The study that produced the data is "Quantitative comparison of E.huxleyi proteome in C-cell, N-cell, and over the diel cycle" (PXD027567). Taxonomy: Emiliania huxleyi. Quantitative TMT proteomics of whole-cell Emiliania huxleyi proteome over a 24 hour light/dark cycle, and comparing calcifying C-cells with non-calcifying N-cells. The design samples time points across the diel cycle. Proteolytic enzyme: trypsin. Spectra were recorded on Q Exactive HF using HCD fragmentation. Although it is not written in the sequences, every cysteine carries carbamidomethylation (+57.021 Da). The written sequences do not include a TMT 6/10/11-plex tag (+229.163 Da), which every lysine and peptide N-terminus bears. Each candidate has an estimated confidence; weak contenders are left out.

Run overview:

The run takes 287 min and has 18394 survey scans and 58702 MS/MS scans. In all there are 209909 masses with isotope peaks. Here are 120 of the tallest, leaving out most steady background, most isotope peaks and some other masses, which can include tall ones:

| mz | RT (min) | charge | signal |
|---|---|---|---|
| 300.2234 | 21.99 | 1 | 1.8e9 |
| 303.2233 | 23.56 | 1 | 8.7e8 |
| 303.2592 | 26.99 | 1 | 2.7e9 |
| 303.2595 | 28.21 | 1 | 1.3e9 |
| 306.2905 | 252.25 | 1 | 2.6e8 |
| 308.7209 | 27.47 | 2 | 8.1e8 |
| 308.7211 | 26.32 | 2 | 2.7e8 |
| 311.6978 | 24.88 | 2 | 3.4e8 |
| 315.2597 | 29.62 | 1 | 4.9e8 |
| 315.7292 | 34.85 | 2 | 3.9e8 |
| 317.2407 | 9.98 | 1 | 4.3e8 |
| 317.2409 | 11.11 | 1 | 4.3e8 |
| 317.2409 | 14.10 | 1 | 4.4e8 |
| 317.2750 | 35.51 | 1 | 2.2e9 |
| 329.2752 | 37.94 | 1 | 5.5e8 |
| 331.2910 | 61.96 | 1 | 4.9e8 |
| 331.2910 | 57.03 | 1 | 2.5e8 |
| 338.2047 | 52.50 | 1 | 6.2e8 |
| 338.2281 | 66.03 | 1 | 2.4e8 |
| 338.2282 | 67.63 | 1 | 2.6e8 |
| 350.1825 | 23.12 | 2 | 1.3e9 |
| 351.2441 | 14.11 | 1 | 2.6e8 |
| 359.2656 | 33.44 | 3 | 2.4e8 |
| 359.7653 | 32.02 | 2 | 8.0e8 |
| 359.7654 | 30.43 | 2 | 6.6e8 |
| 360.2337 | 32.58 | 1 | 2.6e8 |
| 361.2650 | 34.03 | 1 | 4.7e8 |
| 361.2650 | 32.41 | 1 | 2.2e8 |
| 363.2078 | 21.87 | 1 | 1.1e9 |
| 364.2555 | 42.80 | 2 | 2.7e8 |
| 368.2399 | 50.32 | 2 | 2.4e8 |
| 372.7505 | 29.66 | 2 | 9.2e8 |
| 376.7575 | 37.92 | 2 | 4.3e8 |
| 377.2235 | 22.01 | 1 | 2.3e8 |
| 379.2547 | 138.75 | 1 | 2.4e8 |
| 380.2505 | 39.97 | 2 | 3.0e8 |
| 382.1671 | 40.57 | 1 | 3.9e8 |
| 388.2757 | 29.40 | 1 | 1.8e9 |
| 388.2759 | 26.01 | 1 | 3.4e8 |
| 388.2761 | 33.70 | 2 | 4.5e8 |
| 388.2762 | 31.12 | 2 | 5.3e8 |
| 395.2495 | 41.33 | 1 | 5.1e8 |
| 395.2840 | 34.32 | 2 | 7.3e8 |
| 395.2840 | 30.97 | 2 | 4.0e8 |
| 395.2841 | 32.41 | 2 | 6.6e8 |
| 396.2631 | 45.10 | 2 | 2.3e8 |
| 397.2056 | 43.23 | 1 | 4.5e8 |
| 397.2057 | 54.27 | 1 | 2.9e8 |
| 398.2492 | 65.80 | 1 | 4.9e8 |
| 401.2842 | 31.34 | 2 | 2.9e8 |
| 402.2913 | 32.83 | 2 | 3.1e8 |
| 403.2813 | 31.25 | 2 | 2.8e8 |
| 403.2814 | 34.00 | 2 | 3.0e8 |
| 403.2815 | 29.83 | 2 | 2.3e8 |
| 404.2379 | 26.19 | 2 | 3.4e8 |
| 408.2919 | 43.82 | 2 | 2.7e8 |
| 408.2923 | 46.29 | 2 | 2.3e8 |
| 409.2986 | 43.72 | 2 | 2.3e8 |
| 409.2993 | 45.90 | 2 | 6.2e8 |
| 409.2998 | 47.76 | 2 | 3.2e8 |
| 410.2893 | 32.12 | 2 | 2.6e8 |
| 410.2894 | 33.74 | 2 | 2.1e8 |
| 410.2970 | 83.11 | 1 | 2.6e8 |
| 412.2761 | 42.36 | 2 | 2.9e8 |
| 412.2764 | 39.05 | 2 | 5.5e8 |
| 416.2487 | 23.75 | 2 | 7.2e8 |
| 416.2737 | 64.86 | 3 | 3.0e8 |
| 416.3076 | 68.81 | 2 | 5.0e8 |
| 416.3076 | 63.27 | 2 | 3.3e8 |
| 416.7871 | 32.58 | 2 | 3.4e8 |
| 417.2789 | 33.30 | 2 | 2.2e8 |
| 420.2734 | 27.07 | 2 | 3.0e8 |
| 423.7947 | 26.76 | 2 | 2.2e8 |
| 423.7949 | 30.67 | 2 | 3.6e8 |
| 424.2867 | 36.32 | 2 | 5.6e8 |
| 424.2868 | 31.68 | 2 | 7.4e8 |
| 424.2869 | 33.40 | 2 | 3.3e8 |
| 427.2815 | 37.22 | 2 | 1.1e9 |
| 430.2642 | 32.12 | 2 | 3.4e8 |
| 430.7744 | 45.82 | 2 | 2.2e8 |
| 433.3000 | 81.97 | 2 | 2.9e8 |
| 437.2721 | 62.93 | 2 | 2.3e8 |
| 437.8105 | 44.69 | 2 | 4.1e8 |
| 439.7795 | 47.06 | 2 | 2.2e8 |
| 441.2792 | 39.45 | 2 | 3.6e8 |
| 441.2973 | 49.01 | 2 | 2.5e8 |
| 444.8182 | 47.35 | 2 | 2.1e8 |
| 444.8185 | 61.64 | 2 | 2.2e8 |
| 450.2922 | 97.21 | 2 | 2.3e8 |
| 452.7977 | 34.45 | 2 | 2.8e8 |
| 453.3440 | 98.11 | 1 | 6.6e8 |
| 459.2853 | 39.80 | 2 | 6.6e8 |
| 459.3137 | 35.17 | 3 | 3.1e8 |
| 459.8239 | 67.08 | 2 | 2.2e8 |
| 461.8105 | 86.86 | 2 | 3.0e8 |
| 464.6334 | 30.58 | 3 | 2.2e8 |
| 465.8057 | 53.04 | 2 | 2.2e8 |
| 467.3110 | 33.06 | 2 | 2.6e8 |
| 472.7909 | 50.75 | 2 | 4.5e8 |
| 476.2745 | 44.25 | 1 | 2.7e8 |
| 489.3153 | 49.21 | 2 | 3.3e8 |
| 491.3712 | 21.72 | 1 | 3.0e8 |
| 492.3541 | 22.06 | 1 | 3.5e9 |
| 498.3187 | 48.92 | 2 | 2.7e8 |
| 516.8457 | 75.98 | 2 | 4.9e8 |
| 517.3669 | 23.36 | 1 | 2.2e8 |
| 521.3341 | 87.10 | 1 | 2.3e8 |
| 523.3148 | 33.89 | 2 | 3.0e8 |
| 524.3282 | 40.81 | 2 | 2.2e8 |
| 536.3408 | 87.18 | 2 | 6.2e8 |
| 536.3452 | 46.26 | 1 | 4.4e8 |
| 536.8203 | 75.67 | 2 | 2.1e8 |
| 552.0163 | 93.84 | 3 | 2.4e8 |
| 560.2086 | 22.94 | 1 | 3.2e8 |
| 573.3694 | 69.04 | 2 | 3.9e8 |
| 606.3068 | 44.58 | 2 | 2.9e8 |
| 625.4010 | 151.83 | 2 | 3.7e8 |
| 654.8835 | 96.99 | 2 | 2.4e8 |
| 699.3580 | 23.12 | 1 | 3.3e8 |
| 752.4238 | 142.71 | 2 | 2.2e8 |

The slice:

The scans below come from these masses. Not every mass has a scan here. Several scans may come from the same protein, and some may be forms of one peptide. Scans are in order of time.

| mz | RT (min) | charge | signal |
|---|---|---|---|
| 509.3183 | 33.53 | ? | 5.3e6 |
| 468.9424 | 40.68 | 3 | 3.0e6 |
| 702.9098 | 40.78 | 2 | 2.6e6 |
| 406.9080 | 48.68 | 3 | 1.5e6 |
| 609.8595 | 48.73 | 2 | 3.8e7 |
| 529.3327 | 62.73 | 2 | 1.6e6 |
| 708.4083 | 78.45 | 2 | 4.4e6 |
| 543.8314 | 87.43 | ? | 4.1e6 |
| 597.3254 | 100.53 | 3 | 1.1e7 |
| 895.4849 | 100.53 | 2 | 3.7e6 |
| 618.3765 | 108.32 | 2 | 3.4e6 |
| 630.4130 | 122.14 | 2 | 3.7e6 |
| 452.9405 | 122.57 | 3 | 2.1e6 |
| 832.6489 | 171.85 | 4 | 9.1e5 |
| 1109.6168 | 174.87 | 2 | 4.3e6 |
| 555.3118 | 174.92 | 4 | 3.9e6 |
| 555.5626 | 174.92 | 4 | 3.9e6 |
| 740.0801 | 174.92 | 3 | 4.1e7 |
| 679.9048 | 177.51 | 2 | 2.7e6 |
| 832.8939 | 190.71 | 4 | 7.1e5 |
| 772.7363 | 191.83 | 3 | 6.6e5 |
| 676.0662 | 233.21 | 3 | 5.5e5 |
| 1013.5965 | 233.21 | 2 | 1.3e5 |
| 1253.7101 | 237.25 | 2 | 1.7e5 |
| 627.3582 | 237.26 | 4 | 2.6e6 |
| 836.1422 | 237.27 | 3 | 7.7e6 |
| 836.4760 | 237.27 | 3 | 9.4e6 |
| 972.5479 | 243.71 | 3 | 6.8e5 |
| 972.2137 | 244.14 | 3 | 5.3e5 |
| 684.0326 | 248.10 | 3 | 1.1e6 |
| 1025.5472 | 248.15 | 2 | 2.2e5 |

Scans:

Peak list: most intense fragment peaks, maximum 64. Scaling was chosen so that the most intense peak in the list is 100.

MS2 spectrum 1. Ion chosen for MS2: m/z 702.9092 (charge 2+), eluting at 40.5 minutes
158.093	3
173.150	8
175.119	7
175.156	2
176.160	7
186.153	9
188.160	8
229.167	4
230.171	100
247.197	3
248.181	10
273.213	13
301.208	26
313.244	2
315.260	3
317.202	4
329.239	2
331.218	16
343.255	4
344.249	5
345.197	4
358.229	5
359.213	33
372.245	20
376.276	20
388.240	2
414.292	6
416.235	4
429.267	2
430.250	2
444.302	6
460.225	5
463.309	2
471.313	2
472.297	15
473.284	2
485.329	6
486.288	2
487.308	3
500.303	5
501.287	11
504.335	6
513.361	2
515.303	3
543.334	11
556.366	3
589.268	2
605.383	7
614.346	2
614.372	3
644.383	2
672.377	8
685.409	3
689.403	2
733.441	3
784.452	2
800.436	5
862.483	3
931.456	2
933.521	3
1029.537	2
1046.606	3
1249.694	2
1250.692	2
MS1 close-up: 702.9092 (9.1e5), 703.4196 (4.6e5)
Fragment assignments: 230.17 is tag ion | 359.21 is b(1) | 376.28 is y(1) | 331.22 is a(1) | 472.30 is b(2) | 543.33 is b(3) | 672.38 is b(4) | 605.38 is y(3) | 504.34 is y(2) | 444.30 is a(2) | 800.44 is b(5) | 933.52 is y(6) | 733.44 is y(4) | 487.31 is y(2)-NH3 | 862.48 is y(5) | 1046.61 is y(7) | 644.38 is a(4) | 1029.54 is b(7)
Peptide: ELAEQTQK
Est. probability: 99%
Alternative assignments: nothing close
From: RNA helicase (EMIHUDRAFT_451926, R1BUL9)

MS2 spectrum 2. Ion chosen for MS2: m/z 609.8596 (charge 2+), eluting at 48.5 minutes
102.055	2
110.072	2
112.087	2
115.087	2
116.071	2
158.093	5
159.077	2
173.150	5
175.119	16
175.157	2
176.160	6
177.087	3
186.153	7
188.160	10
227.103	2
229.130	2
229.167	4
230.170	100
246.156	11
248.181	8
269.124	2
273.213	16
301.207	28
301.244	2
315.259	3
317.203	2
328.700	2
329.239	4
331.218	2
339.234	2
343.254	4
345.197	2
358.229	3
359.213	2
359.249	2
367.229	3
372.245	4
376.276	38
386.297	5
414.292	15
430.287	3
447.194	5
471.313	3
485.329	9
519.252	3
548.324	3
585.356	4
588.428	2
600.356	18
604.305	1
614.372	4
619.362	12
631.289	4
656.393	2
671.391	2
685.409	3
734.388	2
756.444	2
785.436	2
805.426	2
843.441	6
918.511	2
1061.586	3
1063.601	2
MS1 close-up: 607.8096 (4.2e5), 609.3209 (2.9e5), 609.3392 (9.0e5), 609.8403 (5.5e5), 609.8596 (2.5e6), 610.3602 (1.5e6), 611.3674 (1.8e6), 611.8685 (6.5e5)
Fragment assignments: 230.17 is tag ion | 376.28 is y(1) | 301.21 is b(1) | 600.36 is b(4) | 273.21 is a(1) | 414.29 is b(2) | 619.36 is y(4) | 485.33 is b(3) | 843.44 is b(7) | 386.30 is a(2) | 548.32 is y(3) | 918.51 is y(7) | 734.39 is y(5) | 805.43 is y(6) | 671.39 is b(5) | 359.25 is y(1)-NH3
Peptide: ALADAGDK
Est. probability: 99%
Alternative assignments: nothing close
From: Ubiquitin (EMIHUDRAFT_436615, R1DZ00)

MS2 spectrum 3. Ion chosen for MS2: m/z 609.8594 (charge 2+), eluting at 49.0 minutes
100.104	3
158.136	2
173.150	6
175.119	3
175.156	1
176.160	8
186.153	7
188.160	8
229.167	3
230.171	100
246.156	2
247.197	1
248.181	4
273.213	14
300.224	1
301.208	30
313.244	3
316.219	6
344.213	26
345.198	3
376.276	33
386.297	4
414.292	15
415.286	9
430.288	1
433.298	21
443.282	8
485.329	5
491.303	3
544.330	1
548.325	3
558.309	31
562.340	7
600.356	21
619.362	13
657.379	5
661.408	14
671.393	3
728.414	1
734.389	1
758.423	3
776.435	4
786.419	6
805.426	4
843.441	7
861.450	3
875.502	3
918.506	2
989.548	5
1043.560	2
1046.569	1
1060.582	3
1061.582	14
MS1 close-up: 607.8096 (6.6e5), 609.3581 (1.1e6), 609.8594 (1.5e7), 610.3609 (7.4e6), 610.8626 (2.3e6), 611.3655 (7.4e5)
The same precursor as scan 2. Shared peaks include scan 2's b(5), b(7), y(1), y(3), y(4), y(5), y(6) and y(7).
Fragment assignments: 230.17 is tag ion | 376.28 is y(1) | 301.21 is b(1) | 600.36 is b(4) | 414.29 is b(2) | 273.21 is a(1) | 619.36 is y(4) | 843.44 is b(7) | 485.33 is b(3) | 386.30 is a(2) | 805.43 is y(6) | 548.33 is y(3) | 671.39 is b(5) | 491.30 is y(2) | 918.51 is y(7) | 734.39 is y(5) | 728.41 is b(6)
Peptide: ALADAGDK
Est. probability: 99%
Alternative assignments: nothing close
From: Ubiquitin (EMIHUDRAFT_436615, R1DZ00)

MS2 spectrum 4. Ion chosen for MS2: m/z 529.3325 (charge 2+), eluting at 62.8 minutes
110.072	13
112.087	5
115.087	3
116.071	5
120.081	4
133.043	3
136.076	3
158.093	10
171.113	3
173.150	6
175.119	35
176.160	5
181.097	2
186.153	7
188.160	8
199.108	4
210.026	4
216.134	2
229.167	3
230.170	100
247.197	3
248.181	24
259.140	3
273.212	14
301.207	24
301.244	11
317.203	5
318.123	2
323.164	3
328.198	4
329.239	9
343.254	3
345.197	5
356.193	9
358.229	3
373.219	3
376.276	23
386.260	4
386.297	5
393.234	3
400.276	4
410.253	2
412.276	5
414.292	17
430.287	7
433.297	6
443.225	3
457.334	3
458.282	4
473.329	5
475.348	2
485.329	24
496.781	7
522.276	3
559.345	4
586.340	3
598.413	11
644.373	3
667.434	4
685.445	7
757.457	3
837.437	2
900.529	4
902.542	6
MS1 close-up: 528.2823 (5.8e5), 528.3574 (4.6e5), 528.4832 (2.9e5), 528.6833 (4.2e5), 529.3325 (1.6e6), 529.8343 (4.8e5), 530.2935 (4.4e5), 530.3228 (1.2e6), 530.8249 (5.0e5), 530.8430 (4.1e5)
Fragment assignments: 230.17 is tag ion | 175.12 is y(1) | 485.33 is b(3) | 301.21 is b(1) | 414.29 is b(2) | 273.21 is a(1) | 598.41 is b(4) | 158.09 is y(1)-NH3 | 356.19 is y(3)-NH3 | 685.45 is b(5) | 386.30 is a(2) | 112.09 is R-NH3 immonium | 667.43 is b(5)-H2O | 259.14 is y(2)-NH3 | 443.23 is y(4)-NH3 | 757.46 is y(7) | 644.37 is y(6) | 457.33 is a(3) | 373.22 is y(3)
Peptide: ALALSPTR
Est. probability: 85%
Alternative assignments: nothing close
From: RNA helicase (EMIHUDRAFT_451926, R1BUL9)

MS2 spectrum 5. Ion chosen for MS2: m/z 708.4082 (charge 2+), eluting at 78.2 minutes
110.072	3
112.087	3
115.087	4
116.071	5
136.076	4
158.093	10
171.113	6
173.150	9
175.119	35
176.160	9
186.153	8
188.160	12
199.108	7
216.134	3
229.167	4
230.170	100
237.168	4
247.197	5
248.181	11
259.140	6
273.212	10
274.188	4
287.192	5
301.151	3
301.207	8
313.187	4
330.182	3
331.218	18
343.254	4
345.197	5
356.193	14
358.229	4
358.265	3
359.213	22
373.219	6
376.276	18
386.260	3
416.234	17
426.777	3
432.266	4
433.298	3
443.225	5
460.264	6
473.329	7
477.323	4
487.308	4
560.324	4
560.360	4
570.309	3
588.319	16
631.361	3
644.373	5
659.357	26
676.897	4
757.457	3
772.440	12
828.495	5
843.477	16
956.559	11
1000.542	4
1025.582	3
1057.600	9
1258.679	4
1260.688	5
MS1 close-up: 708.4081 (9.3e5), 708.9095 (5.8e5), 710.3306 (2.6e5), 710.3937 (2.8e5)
Relative to scan 4, this peptide measures about 358.15 Da heavier. Recurring here: scan 4's y(1), y(3), y(6) and y(7). Shifted by that mass: scan 4's b(1) to 659.36 (b(4) here), b(2) to 772.44 (b(5) here), b(3) to 843.48 (b(6) here), b(4) to 956.56 (b(7) here).
Fragment assignments: 230.17 is tag ion | 175.12 is y(1) | 659.36 is b(4) | 359.21 is b(1) | 331.22 is a(1) | 843.48 is b(6) | 588.32 is b(3) | 356.19 is y(3)-NH3 | 772.44 is b(5) | 956.56 is b(7) | 158.09 is y(1)-NH3 | 1057.60 is y(10) | 199.11 is internal-PT | 460.26 is b(2) | 171.11 is internal-PT-CO | 373.22 is y(3) | 259.14 is y(2)-NH3 | 644.37 is y(6) | 443.23 is y(4)-NH3 | 828.50 is y(8) | 313.19 is internal-QAL | 432.27 is a(2) | 560.32 is a(3) | 757.46 is y(7) | 631.36 is a(4) | 112.09 is R-NH3 immonium | 301.15 is internal-TQA | 570.31 is b(3)-H2O | 1025.58 is b(8)-H2O
Peptide: ETQALALSPTR
Est. probability: 99%
Alternative assignments: nothing close
From: RNA helicase (EMIHUDRAFT_451926, R1BUL9)

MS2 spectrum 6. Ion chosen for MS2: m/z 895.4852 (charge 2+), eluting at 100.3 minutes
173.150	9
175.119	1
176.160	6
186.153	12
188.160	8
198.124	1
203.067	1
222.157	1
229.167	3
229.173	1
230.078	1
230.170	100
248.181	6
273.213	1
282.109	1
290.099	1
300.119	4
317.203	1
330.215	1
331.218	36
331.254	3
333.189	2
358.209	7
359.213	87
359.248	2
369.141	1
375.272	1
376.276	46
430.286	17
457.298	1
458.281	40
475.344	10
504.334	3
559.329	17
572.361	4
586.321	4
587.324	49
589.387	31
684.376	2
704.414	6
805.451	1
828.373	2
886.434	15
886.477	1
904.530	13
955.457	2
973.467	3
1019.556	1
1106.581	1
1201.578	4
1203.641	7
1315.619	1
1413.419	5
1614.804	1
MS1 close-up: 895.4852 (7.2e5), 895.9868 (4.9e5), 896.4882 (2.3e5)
Fragment assignments: 230.17 is tag ion | 359.21 is b(1) | 587.32 is b(3) | 376.28 is y(1) | 458.28 is b(2) | 331.22 is a(1) | 589.39 is y(3) | 559.33 is a(3) | 430.29 is a(2) | 886.43 is b(6) | 904.53 is y(6) | 475.34 is y(2) | 1203.64 is y(9) | 704.41 is y(4) | 572.36 is y(3)-NH3 | 300.12 is internal-PSD | 1201.58 is b(9) | 973.47 is b(7) | 359.25 is y(1)-NH3 | 955.46 is b(7)-H2O | 684.38 is b(4) | 1019.56 is y(7) | 1315.62 is b(10) | 886.48 is parent-H2O++ | 203.07 is internal-SD | 230.08 is internal-DN | 1106.58 is y(8) | 282.11 is internal-PSD-H2O | 290.10 is internal-SDS
Peptide: EVEPSDSIDNVK
Est. probability: 99%
Alternative assignments: nothing close
From: Ubiquitin (EMIHUDRAFT_436615, R1DZ00)

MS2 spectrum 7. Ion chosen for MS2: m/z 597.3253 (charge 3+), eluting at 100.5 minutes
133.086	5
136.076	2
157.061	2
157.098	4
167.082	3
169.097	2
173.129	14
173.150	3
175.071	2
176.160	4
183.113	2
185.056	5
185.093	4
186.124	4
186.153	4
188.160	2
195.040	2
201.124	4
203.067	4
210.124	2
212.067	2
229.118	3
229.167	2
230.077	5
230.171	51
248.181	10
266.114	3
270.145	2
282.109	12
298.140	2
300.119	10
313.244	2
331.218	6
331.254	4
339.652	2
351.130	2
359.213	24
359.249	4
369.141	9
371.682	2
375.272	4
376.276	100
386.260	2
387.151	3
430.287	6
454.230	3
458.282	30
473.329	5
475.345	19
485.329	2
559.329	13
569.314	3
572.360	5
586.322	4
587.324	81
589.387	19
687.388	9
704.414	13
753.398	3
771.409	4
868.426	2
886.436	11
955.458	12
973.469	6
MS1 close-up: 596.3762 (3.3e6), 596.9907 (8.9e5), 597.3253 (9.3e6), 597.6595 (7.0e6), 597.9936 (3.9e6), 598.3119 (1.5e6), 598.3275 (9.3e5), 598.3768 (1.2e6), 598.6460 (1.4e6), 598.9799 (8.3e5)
Same neutral mass as scan 6, at another charge and at about the same time. The peaks in common include that scan's b(2), b(3), b(6), b(7), y(1), y(2), y(3) and y(4).
Fragment assignments: 376.28 is y(1) | 587.32 is b(3) | 230.17 is tag ion | 458.28 is b(2) | 359.21 is b(1) | 475.35 is y(2) | 589.39 is y(3) | 173.13 is internal-SI-CO | 704.41 is y(4) | 559.33 is a(3) | 282.11 is internal-PSD-H2O | 955.46 is b(7)-H2O | 886.44 is b(6) | 300.12 is internal-PSD | 687.39 is y(4)-NH3 | 331.22 is a(1) | 973.47 is b(7) | 430.29 is a(2) | 230.08 is internal-DN | 185.06 is internal-SD-H2O | 572.36 is y(3)-NH3 | 157.10 is internal-PS-CO | 771.41 is b(5) | 359.25 is y(1)-NH3 | 185.09 is internal-PS | 203.07 is internal-SD | 201.12 is internal-SI | 569.31 is b(3)-H2O | 167.08 is internal-PS-H2O | 753.40 is b(5)-H2O | 229.12 is internal-VE | 387.15 is internal-PSDS | 868.43 is b(6)-H2O | 183.11 is internal-SI-H2O | 175.07 is internal-SD-CO
Peptide: EVEPSDSIDNVK
Est. probability: 99%
Alternative assignments: nothing close
From: Ubiquitin (EMIHUDRAFT_436615, R1DZ00)

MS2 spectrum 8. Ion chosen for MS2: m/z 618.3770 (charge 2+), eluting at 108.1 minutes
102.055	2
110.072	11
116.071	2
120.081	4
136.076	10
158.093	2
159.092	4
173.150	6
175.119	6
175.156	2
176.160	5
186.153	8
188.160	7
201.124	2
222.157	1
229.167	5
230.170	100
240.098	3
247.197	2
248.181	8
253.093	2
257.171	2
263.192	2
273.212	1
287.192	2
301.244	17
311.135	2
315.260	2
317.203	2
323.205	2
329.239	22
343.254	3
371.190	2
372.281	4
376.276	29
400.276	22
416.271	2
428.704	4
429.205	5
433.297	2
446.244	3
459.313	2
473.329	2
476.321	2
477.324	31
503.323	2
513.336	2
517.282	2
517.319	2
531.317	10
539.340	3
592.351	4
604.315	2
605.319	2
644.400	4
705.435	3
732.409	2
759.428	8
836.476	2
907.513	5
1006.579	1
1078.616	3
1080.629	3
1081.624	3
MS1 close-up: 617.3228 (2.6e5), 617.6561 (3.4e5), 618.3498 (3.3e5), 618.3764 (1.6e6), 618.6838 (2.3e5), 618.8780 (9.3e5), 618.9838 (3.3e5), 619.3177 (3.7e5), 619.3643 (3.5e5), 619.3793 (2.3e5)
Fragment assignments: 230.17 is tag ion | 477.32 is y(2) | 376.28 is y(1) | 329.24 is b(1) | 400.28 is b(2) | 301.24 is a(1) | 531.32 is b(3) | 759.43 is b(5) | 907.51 is y(6) | 644.40 is b(4) | 592.35 is y(3) | 372.28 is a(2) | 705.44 is y(4) | 836.48 is y(5) | 459.31 is y(2)-H2O | 503.32 is a(3)
Peptide: VAMLDTK
Est. probability: 99%
Alternative assignments: nothing close
From: Ubiquitin (EMIHUDRAFT_436615, R1DZ00)

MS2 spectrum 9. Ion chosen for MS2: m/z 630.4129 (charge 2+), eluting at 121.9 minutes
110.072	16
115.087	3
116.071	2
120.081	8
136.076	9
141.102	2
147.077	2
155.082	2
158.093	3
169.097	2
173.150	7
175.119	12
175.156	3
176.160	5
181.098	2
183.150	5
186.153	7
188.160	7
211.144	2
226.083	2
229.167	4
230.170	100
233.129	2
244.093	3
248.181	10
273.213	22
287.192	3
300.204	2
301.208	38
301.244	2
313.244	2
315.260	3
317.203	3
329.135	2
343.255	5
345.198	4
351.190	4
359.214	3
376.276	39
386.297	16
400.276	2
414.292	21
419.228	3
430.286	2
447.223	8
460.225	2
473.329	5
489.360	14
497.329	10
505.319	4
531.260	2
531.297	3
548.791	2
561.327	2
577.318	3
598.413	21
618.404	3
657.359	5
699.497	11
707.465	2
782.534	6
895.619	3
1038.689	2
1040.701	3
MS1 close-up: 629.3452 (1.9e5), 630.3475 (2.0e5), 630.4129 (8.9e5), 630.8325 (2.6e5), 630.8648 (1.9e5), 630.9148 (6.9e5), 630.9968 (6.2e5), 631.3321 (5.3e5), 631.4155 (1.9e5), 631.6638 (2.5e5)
Fragment assignments: 230.17 is tag ion | 376.28 is y(1) | 301.21 is b(1) | 273.21 is a(1) | 598.41 is parent-CH4SO++ | 414.29 is b(2) | 386.30 is a(2) | 489.36 is y(2) | 699.50 is y(4) | 497.33 is b(3)-CH4SO | 782.53 is y(5)-CH4SO | 895.62 is y(6)-CH4SO | 707.47 is b(5)-CH4SO | 561.33 is b(3)
Peptide: AIM(+15.99)PILK
Est. probability: 50%
Alternative assignments: nothing close
From: RNA helicase (EMIHUDRAFT_451926, R1BUL9), if the peptide is right

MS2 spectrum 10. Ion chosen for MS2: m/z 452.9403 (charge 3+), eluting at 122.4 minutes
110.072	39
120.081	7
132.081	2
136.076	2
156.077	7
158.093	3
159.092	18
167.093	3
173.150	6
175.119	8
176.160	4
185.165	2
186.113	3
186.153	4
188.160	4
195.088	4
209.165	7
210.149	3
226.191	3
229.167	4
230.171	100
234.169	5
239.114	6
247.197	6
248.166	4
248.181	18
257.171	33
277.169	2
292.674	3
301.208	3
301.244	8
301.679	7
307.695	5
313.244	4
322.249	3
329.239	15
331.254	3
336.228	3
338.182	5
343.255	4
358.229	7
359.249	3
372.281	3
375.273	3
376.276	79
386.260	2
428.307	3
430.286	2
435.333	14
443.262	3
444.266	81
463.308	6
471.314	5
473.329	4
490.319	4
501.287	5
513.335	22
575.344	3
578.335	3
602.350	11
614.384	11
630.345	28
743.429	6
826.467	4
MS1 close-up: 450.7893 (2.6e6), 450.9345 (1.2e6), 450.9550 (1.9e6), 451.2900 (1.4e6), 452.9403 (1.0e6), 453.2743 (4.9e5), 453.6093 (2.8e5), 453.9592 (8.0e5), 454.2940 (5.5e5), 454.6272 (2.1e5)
Fragment assignments: 230.17 is tag ion | 444.27 is b(2) | 376.28 is y(1) | 110.07 is H immonium | 257.17 is y(2)++ | 630.35 is b(3) | 513.34 is y(2) | 159.09 is W immonium | 329.24 is b(1) | 602.35 is a(3) | 614.38 is y(3) | 301.24 is a(1) | 743.43 is b(4) | 239.11 is internal-TH | 307.70 is y(3)++ | 826.47 is b(5)-H2O | 359.25 is y(1)-NH3
Peptide: VDWLTHK
Est. probability: 98%
Alternative assignments: nothing close
From: RNA helicase (EMIHUDRAFT_451926, R1BUL9)

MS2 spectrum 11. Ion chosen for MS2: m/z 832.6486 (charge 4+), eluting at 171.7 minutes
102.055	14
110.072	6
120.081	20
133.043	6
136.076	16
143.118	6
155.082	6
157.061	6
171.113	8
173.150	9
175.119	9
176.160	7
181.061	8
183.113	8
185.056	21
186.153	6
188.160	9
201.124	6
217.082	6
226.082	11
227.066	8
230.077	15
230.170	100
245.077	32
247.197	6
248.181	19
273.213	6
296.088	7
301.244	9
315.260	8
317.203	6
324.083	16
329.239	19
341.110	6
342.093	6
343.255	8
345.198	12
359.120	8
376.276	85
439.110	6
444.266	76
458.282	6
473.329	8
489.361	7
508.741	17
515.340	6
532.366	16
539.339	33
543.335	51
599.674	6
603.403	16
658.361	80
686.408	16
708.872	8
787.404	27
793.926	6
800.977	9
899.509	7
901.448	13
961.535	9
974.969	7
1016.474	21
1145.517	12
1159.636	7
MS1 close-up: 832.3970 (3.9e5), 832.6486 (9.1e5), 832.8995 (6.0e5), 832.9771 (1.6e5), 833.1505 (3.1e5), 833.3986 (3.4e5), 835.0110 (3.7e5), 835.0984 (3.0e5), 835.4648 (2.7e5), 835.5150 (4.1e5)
Fragment assignments: 230.17 is tag ion | 376.28 is y(1) | 658.36 is b(4) | 444.27 is b(2) | 543.34 is b(3) | 539.34 is y(2) | 245.08 is internal-DE | 787.40 is b(5) | 1016.47 is b(7) | 120.08 is F immonium | 329.24 is b(1) | 136.08 is Y immonium | 686.41 is y(3) | 230.08 is internal-ND | 102.06 is E immonium | 901.45 is b(6) | 1145.52 is b(8) | 961.54 is y(5) | 301.24 is a(1) | 171.11 is internal-VA | 359.12 is internal-DEN | 183.11 is internal-IS-H2O | 227.07 is internal-DE-H2O | 1159.64 is y(7) | 201.12 is internal-IS | 341.11 is internal-DEN-H2O | 217.08 is internal-DE-CO | 143.12 is internal-VA-CO | 515.34 is a(3) | 133.04 is C(cam) immonium
Peptide: VDVDENDEVASDCGISSM(+15.99)PTFQFYK
Est. probability: 90%
Alternative assignments: nothing close
From: Ubiquitin (EMIHUDRAFT_436615, R1DZ00)

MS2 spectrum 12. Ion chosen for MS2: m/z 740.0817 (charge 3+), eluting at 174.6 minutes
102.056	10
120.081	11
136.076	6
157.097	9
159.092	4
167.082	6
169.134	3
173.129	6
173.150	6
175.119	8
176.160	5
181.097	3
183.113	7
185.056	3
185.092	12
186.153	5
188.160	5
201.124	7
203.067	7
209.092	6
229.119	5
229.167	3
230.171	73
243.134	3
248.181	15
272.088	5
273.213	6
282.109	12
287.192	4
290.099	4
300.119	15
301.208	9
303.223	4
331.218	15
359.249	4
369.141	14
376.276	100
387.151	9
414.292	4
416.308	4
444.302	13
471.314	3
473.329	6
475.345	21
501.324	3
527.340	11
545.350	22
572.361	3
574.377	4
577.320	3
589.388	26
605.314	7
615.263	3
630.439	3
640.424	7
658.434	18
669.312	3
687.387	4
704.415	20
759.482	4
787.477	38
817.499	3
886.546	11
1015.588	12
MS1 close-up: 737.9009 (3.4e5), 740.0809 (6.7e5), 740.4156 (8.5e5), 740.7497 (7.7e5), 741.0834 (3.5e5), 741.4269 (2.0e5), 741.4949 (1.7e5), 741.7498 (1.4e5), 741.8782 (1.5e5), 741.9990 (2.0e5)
Compared with scan 6, this peptide measures about 428.27 Da heavier. Recurring here: that scan's y(1), y(2), y(3) and y(4). Shifted by that mass: that scan's b(1) to 787.48 (b(5) here), b(2) to 886.55 (b(6) here), b(3) to 1015.59 (b(7) here).
Fragment assignments: 376.28 is y(1) | 230.17 is tag ion | 787.48 is b(5) | 589.39 is y(3) | 545.35 is b(3) | 475.35 is y(2) | 704.42 is y(4) | 658.43 is b(4) | 300.12 is internal-PSD | 331.22 is b(1) | 444.30 is b(2) | 185.09 is internal-PS | 1015.59 is b(7) | 282.11 is internal-PSD-H2O | 527.34 is b(3)-H2O | 886.55 is b(6) | 102.06 is E immonium | 157.10 is internal-PS-CO | 387.15 is internal-PSDS | 183.11 is internal-SI-H2O | 203.07 is internal-SD | 640.42 is b(4)-H2O | 201.12 is internal-SI | 167.08 is internal-PS-H2O | 173.13 is internal-SI-CO | 272.09 is internal-SDS-H2O | 229.12 is internal-EV | 759.48 is a(5) | 359.25 is y(1)-NH3 | 687.39 is y(4)-NH3 | 303.22 is a(1) | 416.31 is a(2) | 290.10 is internal-SDS | 572.36 is y(3)-NH3 | 817.50 is y(5) | 243.13 is internal-LE | 185.06 is internal-SD-H2O | 630.44 is a(4) | 615.26 is internal-PSDSID
Peptide: TITLEVEPSDSIDNVK
Est. probability: 99%
Alternative assignments: nothing close
From: Ubiquitin (EMIHUDRAFT_436615, R1DZ00)

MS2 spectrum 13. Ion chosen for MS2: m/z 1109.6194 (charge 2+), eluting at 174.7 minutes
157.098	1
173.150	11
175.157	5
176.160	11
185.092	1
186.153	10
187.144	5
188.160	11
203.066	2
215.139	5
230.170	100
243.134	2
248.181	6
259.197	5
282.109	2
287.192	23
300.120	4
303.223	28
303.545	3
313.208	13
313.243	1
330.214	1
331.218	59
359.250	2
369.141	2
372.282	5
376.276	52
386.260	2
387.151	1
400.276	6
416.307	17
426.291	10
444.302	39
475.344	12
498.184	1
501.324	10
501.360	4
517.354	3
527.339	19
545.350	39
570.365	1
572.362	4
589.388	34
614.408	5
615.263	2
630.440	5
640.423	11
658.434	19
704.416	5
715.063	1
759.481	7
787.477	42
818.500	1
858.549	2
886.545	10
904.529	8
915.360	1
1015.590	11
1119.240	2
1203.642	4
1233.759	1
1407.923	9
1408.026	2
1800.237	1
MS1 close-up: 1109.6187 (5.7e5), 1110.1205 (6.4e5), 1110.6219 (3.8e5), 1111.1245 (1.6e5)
The same neutral mass as scan 12, in a different charge state and at about the same time. The peaks in common include that scan's b(4), b(5), b(6), b(7), y(1), y(2), y(3) and y(4).
Fragment assignments: 230.17 is tag ion | 331.22 is b(1) | 376.28 is y(1) | 787.48 is b(5) | 545.35 is b(3) | 444.30 is b(2) | 589.39 is y(3) | 303.22 is a(1) | 527.34 is b(3)-H2O | 658.43 is b(4) | 416.31 is a(2) | 475.34 is y(2) | 640.42 is b(4)-H2O | 1015.59 is b(7) | 886.55 is b(6) | 426.29 is b(2)-H2O | 904.53 is y(6) | 759.48 is a(5) | 630.44 is a(4) | 187.14 is internal-IT-CO | 704.42 is y(4) | 215.14 is internal-IT | 572.36 is y(3)-NH3 | 1203.64 is y(9) | 300.12 is internal-PSD | 517.35 is a(3) | 282.11 is internal-PSD-H2O | 615.26 is internal-PSDSID | 243.13 is internal-LE | 203.07 is internal-SD | 858.55 is a(6) | 359.25 is y(1)-NH3 | 387.15 is internal-PSDS | 185.09 is internal-PS | 157.10 is internal-PS-CO
Peptide: TITLEVEPSDSIDNVK
Est. probability: 99%
Alternative assignments: nothing close
From: Ubiquitin (EMIHUDRAFT_436615, R1DZ00)

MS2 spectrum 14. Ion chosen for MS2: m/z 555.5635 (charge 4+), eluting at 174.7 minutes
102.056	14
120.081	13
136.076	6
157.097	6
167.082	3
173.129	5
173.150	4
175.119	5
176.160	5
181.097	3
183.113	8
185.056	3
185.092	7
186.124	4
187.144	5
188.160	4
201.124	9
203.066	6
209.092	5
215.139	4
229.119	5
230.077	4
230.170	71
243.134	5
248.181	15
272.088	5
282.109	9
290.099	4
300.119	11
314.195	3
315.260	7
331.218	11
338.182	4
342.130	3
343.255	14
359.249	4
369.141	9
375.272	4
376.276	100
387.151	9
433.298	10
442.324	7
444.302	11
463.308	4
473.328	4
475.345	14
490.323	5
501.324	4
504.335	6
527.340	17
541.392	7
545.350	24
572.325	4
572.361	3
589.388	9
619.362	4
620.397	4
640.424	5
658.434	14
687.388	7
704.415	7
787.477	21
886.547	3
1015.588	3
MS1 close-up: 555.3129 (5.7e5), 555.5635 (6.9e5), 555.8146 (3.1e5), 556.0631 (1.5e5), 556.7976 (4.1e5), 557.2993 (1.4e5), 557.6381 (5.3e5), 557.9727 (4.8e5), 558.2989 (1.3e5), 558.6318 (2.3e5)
Fragment assignments: 376.28 is y(1) | 230.17 is tag ion | 545.35 is b(3) | 787.48 is b(5) | 527.34 is b(3)-H2O | 475.35 is y(2) | 102.06 is E immonium | 658.43 is b(4) | 300.12 is internal-PSD | 444.30 is b(2) | 331.22 is b(1) | 589.39 is y(3) | 201.12 is internal-SI | 282.11 is internal-PSD-H2O | 387.15 is internal-PSDS | 183.11 is internal-SI-H2O | 687.39 is y(4)-NH3 | 185.09 is internal-PS | 704.42 is y(4) | 157.10 is internal-PS-CO | 203.07 is internal-SD | 229.12 is internal-EV | 640.42 is b(4)-H2O | 272.09 is internal-SDS-H2O | 187.14 is internal-IT-CO | 173.13 is internal-SI-CO | 243.13 is internal-LE | 290.10 is internal-SDS | 230.08 is internal-DN | 359.25 is y(1)-NH3 | 215.14 is internal-IT | 886.55 is b(6) | 185.06 is internal-SD-H2O | 1015.59 is b(7) | 167.08 is internal-PS-H2O | 572.36 is y(3)-NH3
Peptide: TITLEVEPSDSIDNVK as its M+1 isotope
Est. probability: 99%
Alternative assignments: nothing close
From: Ubiquitin (EMIHUDRAFT_436615, R1DZ00)

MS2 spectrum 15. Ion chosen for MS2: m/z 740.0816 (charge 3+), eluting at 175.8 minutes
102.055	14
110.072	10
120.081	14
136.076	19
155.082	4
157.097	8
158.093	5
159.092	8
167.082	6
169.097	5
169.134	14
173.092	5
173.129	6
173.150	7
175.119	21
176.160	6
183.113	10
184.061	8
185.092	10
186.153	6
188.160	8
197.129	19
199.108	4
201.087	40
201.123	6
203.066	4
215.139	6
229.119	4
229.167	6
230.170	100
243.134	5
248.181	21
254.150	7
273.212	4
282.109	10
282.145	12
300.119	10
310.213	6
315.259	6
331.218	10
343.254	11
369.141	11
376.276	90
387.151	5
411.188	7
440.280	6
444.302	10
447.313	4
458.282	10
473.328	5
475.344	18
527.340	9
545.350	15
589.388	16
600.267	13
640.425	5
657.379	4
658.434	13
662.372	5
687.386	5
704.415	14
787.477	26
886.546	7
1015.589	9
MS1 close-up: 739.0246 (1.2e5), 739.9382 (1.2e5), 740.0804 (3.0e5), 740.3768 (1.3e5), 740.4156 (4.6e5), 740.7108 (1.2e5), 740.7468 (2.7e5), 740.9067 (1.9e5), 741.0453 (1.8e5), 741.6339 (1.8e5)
Same precursor as scan 12. Recurring here: that scan's b(4), b(5), b(6), b(7), y(1), y(2), y(3) and y(4).
Fragment assignments: 230.17 is tag ion | 376.28 is y(1) | 787.48 is b(5) | 475.34 is y(2) | 589.39 is y(3) | 545.35 is b(3) | 102.06 is E immonium | 704.42 is y(4) | 658.43 is b(4) | 331.22 is b(1) | 300.12 is internal-PSD | 282.11 is internal-PSD-H2O | 444.30 is b(2) | 1015.59 is b(7) | 527.34 is b(3)-H2O | 886.55 is b(6) | 387.15 is internal-PSDS | 687.39 is y(4)-NH3 | 640.43 is b(4)-H2O
Peptide: TITLEVEPSDSIDNVK
Est. probability: 99%
Alternative assignments: nothing close
From: Ubiquitin (EMIHUDRAFT_436615, R1DZ00)

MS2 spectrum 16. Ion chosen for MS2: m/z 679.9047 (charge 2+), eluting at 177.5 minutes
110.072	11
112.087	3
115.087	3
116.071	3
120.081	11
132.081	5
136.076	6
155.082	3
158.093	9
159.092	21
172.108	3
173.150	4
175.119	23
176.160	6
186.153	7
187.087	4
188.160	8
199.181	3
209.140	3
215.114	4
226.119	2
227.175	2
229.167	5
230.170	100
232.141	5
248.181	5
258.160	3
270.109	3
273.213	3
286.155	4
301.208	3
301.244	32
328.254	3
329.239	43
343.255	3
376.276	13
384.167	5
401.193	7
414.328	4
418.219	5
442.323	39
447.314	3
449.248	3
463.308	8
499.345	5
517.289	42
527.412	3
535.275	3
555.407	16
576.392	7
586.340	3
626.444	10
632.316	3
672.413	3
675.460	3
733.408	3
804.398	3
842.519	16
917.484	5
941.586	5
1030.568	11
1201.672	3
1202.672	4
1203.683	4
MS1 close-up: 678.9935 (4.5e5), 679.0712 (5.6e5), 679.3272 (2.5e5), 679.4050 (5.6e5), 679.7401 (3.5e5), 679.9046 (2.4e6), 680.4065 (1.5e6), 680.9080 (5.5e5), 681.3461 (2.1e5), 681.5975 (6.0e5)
Fragment assignments: 230.17 is tag ion | 329.24 is b(1) | 517.29 is y(4) | 442.32 is b(2) | 301.24 is a(1) | 175.12 is y(1) | 159.09 is W immonium | 555.41 is b(3) | 842.52 is b(6) | 1030.57 is y(9) | 626.44 is b(4) | 158.09 is y(1)-NH3 | 401.19 is y(3)-NH3 | 917.48 is y(8) | 232.14 is y(2) | 941.59 is b(7) | 418.22 is y(3) | 286.16 is internal-VW | 414.33 is a(2) | 215.11 is y(2)-NH3 | 804.40 is y(7) | 112.09 is R-NH3 immonium | 199.18 is internal-LI-CO | 527.41 is a(3) | 632.32 is y(5) | 258.16 is internal-VW-CO | 227.18 is internal-LI
Peptide: VLIATDVWGR
Est. probability: 99%
Alternative assignments: nothing close
From: RNA helicase (EMIHUDRAFT_451926, R1BUL9)

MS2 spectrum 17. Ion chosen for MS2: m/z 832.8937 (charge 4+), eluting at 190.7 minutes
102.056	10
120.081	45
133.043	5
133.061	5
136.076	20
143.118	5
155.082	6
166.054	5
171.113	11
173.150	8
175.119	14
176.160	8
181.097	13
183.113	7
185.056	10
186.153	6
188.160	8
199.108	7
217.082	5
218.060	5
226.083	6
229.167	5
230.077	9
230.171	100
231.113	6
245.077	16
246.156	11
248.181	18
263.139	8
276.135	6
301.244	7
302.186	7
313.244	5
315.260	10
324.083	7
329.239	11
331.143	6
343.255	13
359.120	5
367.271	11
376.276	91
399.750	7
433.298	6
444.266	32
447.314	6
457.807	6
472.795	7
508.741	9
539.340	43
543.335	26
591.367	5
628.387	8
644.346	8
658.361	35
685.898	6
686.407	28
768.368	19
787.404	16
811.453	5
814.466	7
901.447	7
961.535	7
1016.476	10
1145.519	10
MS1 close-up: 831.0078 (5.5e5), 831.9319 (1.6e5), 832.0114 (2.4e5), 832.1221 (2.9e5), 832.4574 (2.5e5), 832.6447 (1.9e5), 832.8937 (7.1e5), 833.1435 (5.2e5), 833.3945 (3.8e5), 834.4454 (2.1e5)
Fragment assignments: 230.17 is tag ion | 376.28 is y(1) | 120.08 is F immonium | 539.34 is y(2) | 658.36 is b(4) | 444.27 is b(2) | 686.41 is y(3) | 543.34 is b(3) | 136.08 is Y immonium | 787.40 is b(5) | 245.08 is internal-DE | 181.10 is internal-PT-H2O | 329.24 is b(1) | 171.11 is internal-VA | 1016.48 is b(7) | 102.06 is E immonium | 1145.52 is b(8) | 230.08 is internal-ND | 901.45 is b(6) | 199.11 is internal-PT | 814.47 is y(4) | 961.54 is y(5) | 301.24 is a(1) | 331.14 is internal-CGI | 276.14 is internal-FQ | 218.06 is internal-CG | 143.12 is internal-VA-CO | 133.04 is C(cam) immonium | 217.08 is internal-DE-CO | 359.12 is internal-DEN
Peptide: VDVDENDEVASDCGISSM(+15.99)PTFQFYK as its M+1 isotope
Est. probability: 98%
Alternative assignments: nothing close
From: Ubiquitin (EMIHUDRAFT_436615, R1DZ00)

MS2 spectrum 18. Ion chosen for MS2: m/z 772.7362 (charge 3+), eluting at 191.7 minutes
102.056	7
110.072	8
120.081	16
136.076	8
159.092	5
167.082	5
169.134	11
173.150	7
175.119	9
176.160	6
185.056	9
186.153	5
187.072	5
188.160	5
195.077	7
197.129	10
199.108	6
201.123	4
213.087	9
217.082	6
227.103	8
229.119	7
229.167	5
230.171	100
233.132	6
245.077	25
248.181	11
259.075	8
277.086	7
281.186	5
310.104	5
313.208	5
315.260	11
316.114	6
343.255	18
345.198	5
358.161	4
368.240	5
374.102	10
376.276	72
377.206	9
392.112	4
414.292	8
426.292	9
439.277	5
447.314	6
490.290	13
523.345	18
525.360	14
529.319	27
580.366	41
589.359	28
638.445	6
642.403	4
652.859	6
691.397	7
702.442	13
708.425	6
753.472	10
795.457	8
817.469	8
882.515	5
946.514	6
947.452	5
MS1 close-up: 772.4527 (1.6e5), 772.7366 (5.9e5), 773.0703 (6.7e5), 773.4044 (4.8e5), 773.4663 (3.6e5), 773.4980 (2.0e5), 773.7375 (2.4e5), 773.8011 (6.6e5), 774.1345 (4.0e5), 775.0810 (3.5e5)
Fragment assignments: 230.17 is tag ion | 376.28 is y(1) | 580.37 is y(3) | 589.36 is b(3) | 523.35 is y(2) | 120.08 is F immonium | 525.36 is b(3)-CH4SO | 490.29 is b(2) | 702.44 is b(4) | 374.10 is internal-DEM(+15.99)-H2O | 753.47 is b(5)-CH4SO | 377.21 is b(1) | 426.29 is b(2)-CH4SO | 817.47 is b(5) | 795.46 is y(5) | 691.40 is y(4)-NH3 | 102.06 is E immonium | 638.45 is b(4)-CH4SO | 316.11 is internal-DEA | 946.51 is b(6) | 708.43 is y(4) | 882.52 is b(6)-CH4SO | 358.16 is internal-IDE | 392.11 is internal-DEM(+15.99)
Peptide: M(+15.99)LVIDEADEM(+15.99)LSQGFK
Est. probability: 99%
Alternative assignments: nothing close
From: RNA helicase (EMIHUDRAFT_451926, R1BUL9)

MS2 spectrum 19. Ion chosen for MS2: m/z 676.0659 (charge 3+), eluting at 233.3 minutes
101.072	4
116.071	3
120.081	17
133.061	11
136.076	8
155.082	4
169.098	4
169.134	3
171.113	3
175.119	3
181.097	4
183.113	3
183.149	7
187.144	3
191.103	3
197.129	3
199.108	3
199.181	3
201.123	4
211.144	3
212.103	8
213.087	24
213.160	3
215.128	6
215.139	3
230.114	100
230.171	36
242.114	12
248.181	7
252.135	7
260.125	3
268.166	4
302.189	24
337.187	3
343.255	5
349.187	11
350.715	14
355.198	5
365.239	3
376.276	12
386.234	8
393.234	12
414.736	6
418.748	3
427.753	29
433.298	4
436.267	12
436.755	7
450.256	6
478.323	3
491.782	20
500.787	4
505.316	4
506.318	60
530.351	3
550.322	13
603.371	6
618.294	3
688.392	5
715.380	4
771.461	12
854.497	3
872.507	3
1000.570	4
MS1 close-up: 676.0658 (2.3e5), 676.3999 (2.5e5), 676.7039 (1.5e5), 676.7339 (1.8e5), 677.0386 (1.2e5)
Fragment assignments: 230.11 is y(2) | 506.32 is b(2) | 230.17 is tag ion | 213.09 is y(2)-NH3 | 242.11 is internal-SAT-H2O | 771.46 is b(5) | 393.23 is b(1) | 133.06 is y(1) | 212.10 is y(2)-H2O | 136.08 is Y immonium | 183.15 is internal-LP-CO | 603.37 is b(3) | 201.12 is internal-IS | 101.07 is Q immonium | 1000.57 is b(7) | 169.10 is internal-PA | 211.14 is internal-LP | 183.11 is internal-IS-H2O | 187.14 is internal-TL-CO | 854.50 is b(6)-H2O | 197.13 is internal-TL-H2O | 213.16 is internal-VL | 872.51 is b(6) | 478.32 is a(2) | 215.14 is internal-TL | 260.13 is internal-SAT | 365.24 is a(1)
Peptide: YLPPATQVVLISATLPN
Est. probability: 99%
Alternative assignments: nothing close
From: RNA helicase (EMIHUDRAFT_451926, R1BUL9)

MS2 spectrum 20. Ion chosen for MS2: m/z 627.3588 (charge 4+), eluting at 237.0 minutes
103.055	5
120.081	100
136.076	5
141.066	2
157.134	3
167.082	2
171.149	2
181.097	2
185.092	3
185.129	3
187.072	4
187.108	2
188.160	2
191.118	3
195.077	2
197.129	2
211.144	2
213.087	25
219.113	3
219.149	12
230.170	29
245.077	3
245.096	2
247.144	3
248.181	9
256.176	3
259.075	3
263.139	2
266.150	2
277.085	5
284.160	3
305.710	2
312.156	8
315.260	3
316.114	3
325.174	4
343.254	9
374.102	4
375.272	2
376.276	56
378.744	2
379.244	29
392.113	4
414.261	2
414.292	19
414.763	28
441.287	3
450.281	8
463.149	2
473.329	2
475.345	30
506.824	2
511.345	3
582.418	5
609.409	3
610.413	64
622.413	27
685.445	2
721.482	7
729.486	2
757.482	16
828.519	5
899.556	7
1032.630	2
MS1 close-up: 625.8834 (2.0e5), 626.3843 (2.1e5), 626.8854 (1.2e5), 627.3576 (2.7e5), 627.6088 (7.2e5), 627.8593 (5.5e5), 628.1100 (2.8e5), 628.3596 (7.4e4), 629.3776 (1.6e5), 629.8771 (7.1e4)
Fragment assignments: 120.08 is F immonium | 610.41 is b(4) | 376.28 is y(1) | 475.35 is y(2) | 230.17 is tag ion | 622.41 is y(3) | 213.09 is internal-PD | 414.29 is b(2) | 757.48 is b(5) | 219.15 is internal-VF-CO | 343.25 is b(1) | 312.16 is internal-PDV | 721.48 is y(4) | 899.56 is b(7) | 277.09 is internal-EM(+15.99) | 582.42 is a(4) | 828.52 is b(6) | 374.10 is internal-DEM(+15.99)-H2O | 392.11 is internal-DEM(+15.99) | 187.07 is internal-AD | 259.08 is internal-EM(+15.99)-H2O | 219.11 is internal-FA | 315.26 is a(1) | 157.13 is internal-AL-CO | 185.09 is internal-PD-CO | 185.13 is internal-AL | 245.08 is internal-DE | 191.12 is internal-FA-CO | 247.14 is internal-VF | 316.11 is internal-ADE | 511.35 is b(3) | 1032.63 is y(7) | 463.15 is internal-ADEM(+15.99) | 729.49 is a(5) | 197.13 is internal-PV | 245.10 is internal-M(+15.99)P
Peptide: IAPVFAALADEM(+15.99)PDVVFVK
Est. probability: 99%
Alternative assignments: nothing close
From: Ubiquitin (EMIHUDRAFT_436615, R1DZ00)

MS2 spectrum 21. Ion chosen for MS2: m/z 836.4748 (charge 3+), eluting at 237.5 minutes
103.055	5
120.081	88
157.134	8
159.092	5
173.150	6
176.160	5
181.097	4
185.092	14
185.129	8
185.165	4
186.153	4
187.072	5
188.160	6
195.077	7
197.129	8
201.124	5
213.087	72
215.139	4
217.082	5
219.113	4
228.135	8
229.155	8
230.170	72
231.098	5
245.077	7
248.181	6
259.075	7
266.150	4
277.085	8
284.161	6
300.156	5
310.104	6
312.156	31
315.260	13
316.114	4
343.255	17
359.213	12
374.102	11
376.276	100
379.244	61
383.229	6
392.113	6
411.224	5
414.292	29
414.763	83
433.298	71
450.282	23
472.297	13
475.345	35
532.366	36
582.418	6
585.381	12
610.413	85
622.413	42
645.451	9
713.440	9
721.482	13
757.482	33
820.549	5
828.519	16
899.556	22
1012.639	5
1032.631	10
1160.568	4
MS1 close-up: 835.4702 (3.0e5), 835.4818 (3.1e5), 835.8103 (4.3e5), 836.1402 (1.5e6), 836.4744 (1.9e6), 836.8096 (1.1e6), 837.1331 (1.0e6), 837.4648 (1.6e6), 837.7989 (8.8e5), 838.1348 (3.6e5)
Fragment assignments: 376.28 is y(1) | 120.08 is F immonium | 610.41 is b(4) | 213.09 is internal-PD | 230.17 is tag ion | 622.41 is y(3) | 475.35 is y(2) | 757.48 is b(5) | 312.16 is internal-PDV | 414.29 is b(2) | 899.56 is b(7) | 343.26 is b(1) | 828.52 is b(6) | 185.09 is internal-PD-CO | 721.48 is y(4) | 315.26 is a(1) | 374.10 is internal-DEM(+15.99)-H2O | 1032.63 is y(7) | 157.13 is internal-AL-CO | 185.13 is internal-AL | 277.09 is internal-EM(+15.99) | 197.13 is internal-PV | 245.08 is internal-DE | 259.08 is internal-EM(+15.99)-H2O | 582.42 is a(4) | 392.11 is internal-DEM(+15.99) | 1012.64 is b(8) | 820.55 is y(5) | 300.16 is internal-LAD | 187.07 is internal-AD | 411.22 is internal-PDVV | 217.08 is internal-DE-CO | 219.11 is internal-FA | 316.11 is internal-ADE
Peptide: IAPVFAALADEM(+15.99)PDVVFVK as its M+1 isotope
Est. probability: 99%
Alternative assignments: nothing close
From: Ubiquitin (EMIHUDRAFT_436615, R1DZ00)

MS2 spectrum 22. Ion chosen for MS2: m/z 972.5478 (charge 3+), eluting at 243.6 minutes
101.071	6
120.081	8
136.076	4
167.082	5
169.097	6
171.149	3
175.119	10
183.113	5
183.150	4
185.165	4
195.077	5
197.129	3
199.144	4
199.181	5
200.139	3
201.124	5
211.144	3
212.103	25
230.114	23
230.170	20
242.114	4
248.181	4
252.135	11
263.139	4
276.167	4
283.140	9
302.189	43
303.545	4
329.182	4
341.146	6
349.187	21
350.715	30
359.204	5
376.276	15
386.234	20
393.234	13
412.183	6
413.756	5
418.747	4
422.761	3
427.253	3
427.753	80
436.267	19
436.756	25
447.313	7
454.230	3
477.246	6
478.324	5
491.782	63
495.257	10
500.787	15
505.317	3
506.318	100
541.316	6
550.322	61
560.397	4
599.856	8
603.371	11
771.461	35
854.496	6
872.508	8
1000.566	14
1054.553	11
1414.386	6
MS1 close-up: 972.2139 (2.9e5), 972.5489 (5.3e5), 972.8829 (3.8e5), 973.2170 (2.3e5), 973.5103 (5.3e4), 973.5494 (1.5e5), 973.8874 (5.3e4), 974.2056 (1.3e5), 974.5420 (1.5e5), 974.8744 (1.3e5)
Fragment assignments: 506.32 is b(2) | 771.46 is b(5) | 212.10 is y(3)++ | 230.17 is tag ion | 1000.57 is b(7) | 393.23 is b(1) | 1054.55 is y(9)-CH4SO | 603.37 is b(3) | 495.26 is internal-PPATQ | 175.12 is y(1) | 872.51 is b(6) | 341.15 is internal-PNE | 854.50 is b(6)-H2O | 101.07 is Q immonium | 478.32 is a(2) | 359.20 is y(3)-CH4SO | 136.08 is Y immonium | 329.18 is internal-TQV | 276.17 is y(2) | 454.23 is y(7)++
Peptide: YLPPATQVVLISATLPNEILEM(+15.99)TR as its M+1 isotope
Est. probability: 90%
Alternative assignments: nothing close
From: RNA helicase (EMIHUDRAFT_451926, R1BUL9)

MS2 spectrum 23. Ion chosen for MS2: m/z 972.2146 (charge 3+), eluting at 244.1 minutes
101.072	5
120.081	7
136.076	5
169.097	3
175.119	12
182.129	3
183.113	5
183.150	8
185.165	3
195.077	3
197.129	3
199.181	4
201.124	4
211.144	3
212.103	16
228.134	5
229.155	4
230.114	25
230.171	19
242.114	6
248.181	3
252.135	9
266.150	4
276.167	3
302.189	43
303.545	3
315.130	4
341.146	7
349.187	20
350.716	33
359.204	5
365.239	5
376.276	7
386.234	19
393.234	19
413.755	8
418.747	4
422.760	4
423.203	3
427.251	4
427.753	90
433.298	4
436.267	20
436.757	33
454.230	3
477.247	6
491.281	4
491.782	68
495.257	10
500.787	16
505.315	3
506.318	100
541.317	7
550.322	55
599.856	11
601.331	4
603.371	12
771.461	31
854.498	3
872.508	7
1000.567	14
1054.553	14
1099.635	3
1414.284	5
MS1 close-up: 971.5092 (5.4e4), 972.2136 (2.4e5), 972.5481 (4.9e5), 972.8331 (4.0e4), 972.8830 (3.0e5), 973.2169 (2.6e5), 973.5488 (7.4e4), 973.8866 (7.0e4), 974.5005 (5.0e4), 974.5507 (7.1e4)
Against scan 19, this peptide measures about 888.45 Da heavier. Shared peaks include scan 19's b(1), b(2), b(3), b(5), b(6) and b(7).
Fragment assignments: 506.32 is b(2) | 771.46 is b(5) | 230.17 is tag ion | 393.23 is b(1) | 212.10 is y(3)++ | 1054.55 is y(9)-CH4SO | 1000.57 is b(7) | 603.37 is b(3) | 175.12 is y(1) | 495.26 is internal-PPATQ | 341.15 is internal-PNE | 872.51 is b(6) | 101.07 is Q immonium | 359.20 is y(3)-CH4SO | 365.24 is a(1) | 136.08 is Y immonium | 266.15 is internal-PPA | 601.33 is y(5)-CH4SO | 854.50 is b(6)-H2O | 423.20 is y(3) | 1099.64 is b(8) | 276.17 is y(2) | 454.23 is y(7)++
Peptide: YLPPATQVVLISATLPNEILEM(+15.99)TR
Est. probability: 90%
Alternative assignments: nothing close
From: RNA helicase (EMIHUDRAFT_451926, R1BUL9)

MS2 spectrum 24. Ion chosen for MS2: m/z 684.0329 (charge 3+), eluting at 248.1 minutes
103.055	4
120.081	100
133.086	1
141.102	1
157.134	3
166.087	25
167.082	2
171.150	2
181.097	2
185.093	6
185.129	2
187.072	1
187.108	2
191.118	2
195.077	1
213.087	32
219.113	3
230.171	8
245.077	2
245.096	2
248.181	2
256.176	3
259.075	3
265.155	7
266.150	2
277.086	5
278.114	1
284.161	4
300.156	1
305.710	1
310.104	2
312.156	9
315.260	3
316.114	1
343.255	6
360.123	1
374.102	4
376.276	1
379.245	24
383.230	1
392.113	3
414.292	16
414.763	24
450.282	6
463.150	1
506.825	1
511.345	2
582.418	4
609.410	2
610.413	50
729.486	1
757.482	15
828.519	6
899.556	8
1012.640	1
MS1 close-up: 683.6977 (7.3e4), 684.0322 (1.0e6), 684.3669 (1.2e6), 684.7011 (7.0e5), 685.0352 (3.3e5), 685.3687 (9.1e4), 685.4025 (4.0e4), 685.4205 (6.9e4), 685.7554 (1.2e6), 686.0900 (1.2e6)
Against scan 20, this peptide measures about 456.33 Da lighter. The peaks in common include scan 20's b(1), b(2), b(3), b(4), b(5), b(6) and b(7). Shifted by that mass: that scan's y(3) to 166.09 (y(1) here), y(4) to 265.16 (y(2) here).
Fragment assignments: 120.08 is F immonium | 610.41 is b(4) | 213.09 is internal-PD | 166.09 is y(1) | 414.29 is b(2) | 757.48 is b(5) | 312.16 is internal-PDV | 230.17 is tag ion | 899.56 is b(7) | 265.16 is y(2) | 343.26 is b(1) | 185.09 is internal-PD-CO | 828.52 is b(6) | 277.09 is internal-EM(+15.99) | 374.10 is internal-DEM(+15.99)-H2O | 582.42 is a(4) | 315.26 is a(1) | 259.08 is internal-EM(+15.99)-H2O | 157.13 is internal-AL-CO | 219.11 is internal-FA | 392.11 is internal-DEM(+15.99) | 511.35 is b(3) | 245.10 is internal-M(+15.99)P | 245.08 is internal-DE | 185.13 is internal-AL | 191.12 is internal-FA-CO | 729.49 is a(5) | 1012.64 is b(8) | 360.12 is internal-M(+15.99)PD | 316.11 is internal-ADE | 300.16 is internal-LAD | 463.15 is internal-ADEM(+15.99) | 187.07 is internal-AD
Peptide: IAPVFAALADEM(+15.99)PDVVF
Est. probability: 98%
Alternative assignments: nothing close
From: Ubiquitin (EMIHUDRAFT_436615, R1DZ00)

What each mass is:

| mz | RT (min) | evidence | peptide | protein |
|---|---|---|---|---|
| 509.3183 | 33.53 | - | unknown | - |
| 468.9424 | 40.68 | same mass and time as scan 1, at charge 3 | ELAEQTQK | RNA helicase (R1BUL9) |
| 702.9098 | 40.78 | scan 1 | ELAEQTQK | RNA helicase (R1BUL9) |
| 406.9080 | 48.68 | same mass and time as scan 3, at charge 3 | ALADAGDK | Ubiquitin (R1DZ00) |
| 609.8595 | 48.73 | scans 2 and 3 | ALADAGDK | Ubiquitin (R1DZ00) |
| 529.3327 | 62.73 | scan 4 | ALALSPTR | RNA helicase (R1BUL9) |
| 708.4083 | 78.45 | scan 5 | ETQALALSPTR | RNA helicase (R1BUL9) |
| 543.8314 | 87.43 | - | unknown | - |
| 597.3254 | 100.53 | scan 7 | EVEPSDSIDNVK | Ubiquitin (R1DZ00) |
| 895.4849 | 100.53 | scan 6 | EVEPSDSIDNVK | Ubiquitin (R1DZ00) |
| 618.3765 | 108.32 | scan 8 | VAMLDTK | Ubiquitin (R1DZ00) |
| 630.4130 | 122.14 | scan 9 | AIM(+15.99)PILK (uncertain) | RNA helicase (R1BUL9), if the peptide is right |
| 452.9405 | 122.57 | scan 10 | VDWLTHK | RNA helicase (R1BUL9) |
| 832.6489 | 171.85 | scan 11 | VDVDENDEVASDCGISSM(+15.99)PTFQFYK | Ubiquitin (R1DZ00) |
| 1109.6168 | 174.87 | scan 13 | TITLEVEPSDSIDNVK | Ubiquitin (R1DZ00) |
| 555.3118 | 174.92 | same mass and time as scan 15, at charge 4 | TITLEVEPSDSIDNVK | Ubiquitin (R1DZ00) |
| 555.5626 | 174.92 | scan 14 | TITLEVEPSDSIDNVK as its M+1 isotope | Ubiquitin (R1DZ00) |
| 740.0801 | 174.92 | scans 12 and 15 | TITLEVEPSDSIDNVK | Ubiquitin (R1DZ00) |
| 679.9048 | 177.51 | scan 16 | VLIATDVWGR | RNA helicase (R1BUL9) |
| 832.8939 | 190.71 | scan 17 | VDVDENDEVASDCGISSM(+15.99)PTFQFYK as its M+1 isotope | Ubiquitin (R1DZ00) |
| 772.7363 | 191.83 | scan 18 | M(+15.99)LVIDEADEM(+15.99)LSQGFK | RNA helicase (R1BUL9) |
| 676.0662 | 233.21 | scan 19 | YLPPATQVVLISATLPN | RNA helicase (R1BUL9) |
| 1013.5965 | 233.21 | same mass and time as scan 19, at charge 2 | YLPPATQVVLISATLPN | RNA helicase (R1BUL9) |
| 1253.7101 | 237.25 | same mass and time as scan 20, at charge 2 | IAPVFAALADEM(+15.99)PDVVFVK | Ubiquitin (R1DZ00) |
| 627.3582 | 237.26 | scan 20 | IAPVFAALADEM(+15.99)PDVVFVK | Ubiquitin (R1DZ00) |
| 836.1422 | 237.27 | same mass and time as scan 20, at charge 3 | IAPVFAALADEM(+15.99)PDVVFVK | Ubiquitin (R1DZ00) |
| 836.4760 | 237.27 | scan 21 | IAPVFAALADEM(+15.99)PDVVFVK as its M+1 isotope | Ubiquitin (R1DZ00) |
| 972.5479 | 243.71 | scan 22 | YLPPATQVVLISATLPNEILEM(+15.99)TR as its M+1 isotope | RNA helicase (R1BUL9) |
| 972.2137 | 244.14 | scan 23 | YLPPATQVVLISATLPNEILEM(+15.99)TR | RNA helicase (R1BUL9) |
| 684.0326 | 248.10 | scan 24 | IAPVFAALADEM(+15.99)PDVVF | Ubiquitin (R1DZ00) |
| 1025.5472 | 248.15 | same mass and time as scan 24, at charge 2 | IAPVFAALADEM(+15.99)PDVVF | Ubiquitin (R1DZ00) |

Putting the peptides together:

- Scans 1, 4, 5, 10, 16, 18, 19, 22 and 23: 8 peptides of RNA helicase (EMIHUDRAFT_451926, R1BUL9). These scans cover residues 90-108, 167-182, 191-214, 274-280 and 314-323 of its 392 residues. Scan 9 may belong here too.
- Scans 2, 3, 6, 7, 8, 11, 12, 13, 14, 15, 17, 20, 21 and 24: 7 peptides of Ubiquitin (EMIHUDRAFT_436615, R1DZ00). These scans cover residues 12-27, 153-159, 165-172 and 189-232 of its 256 residues.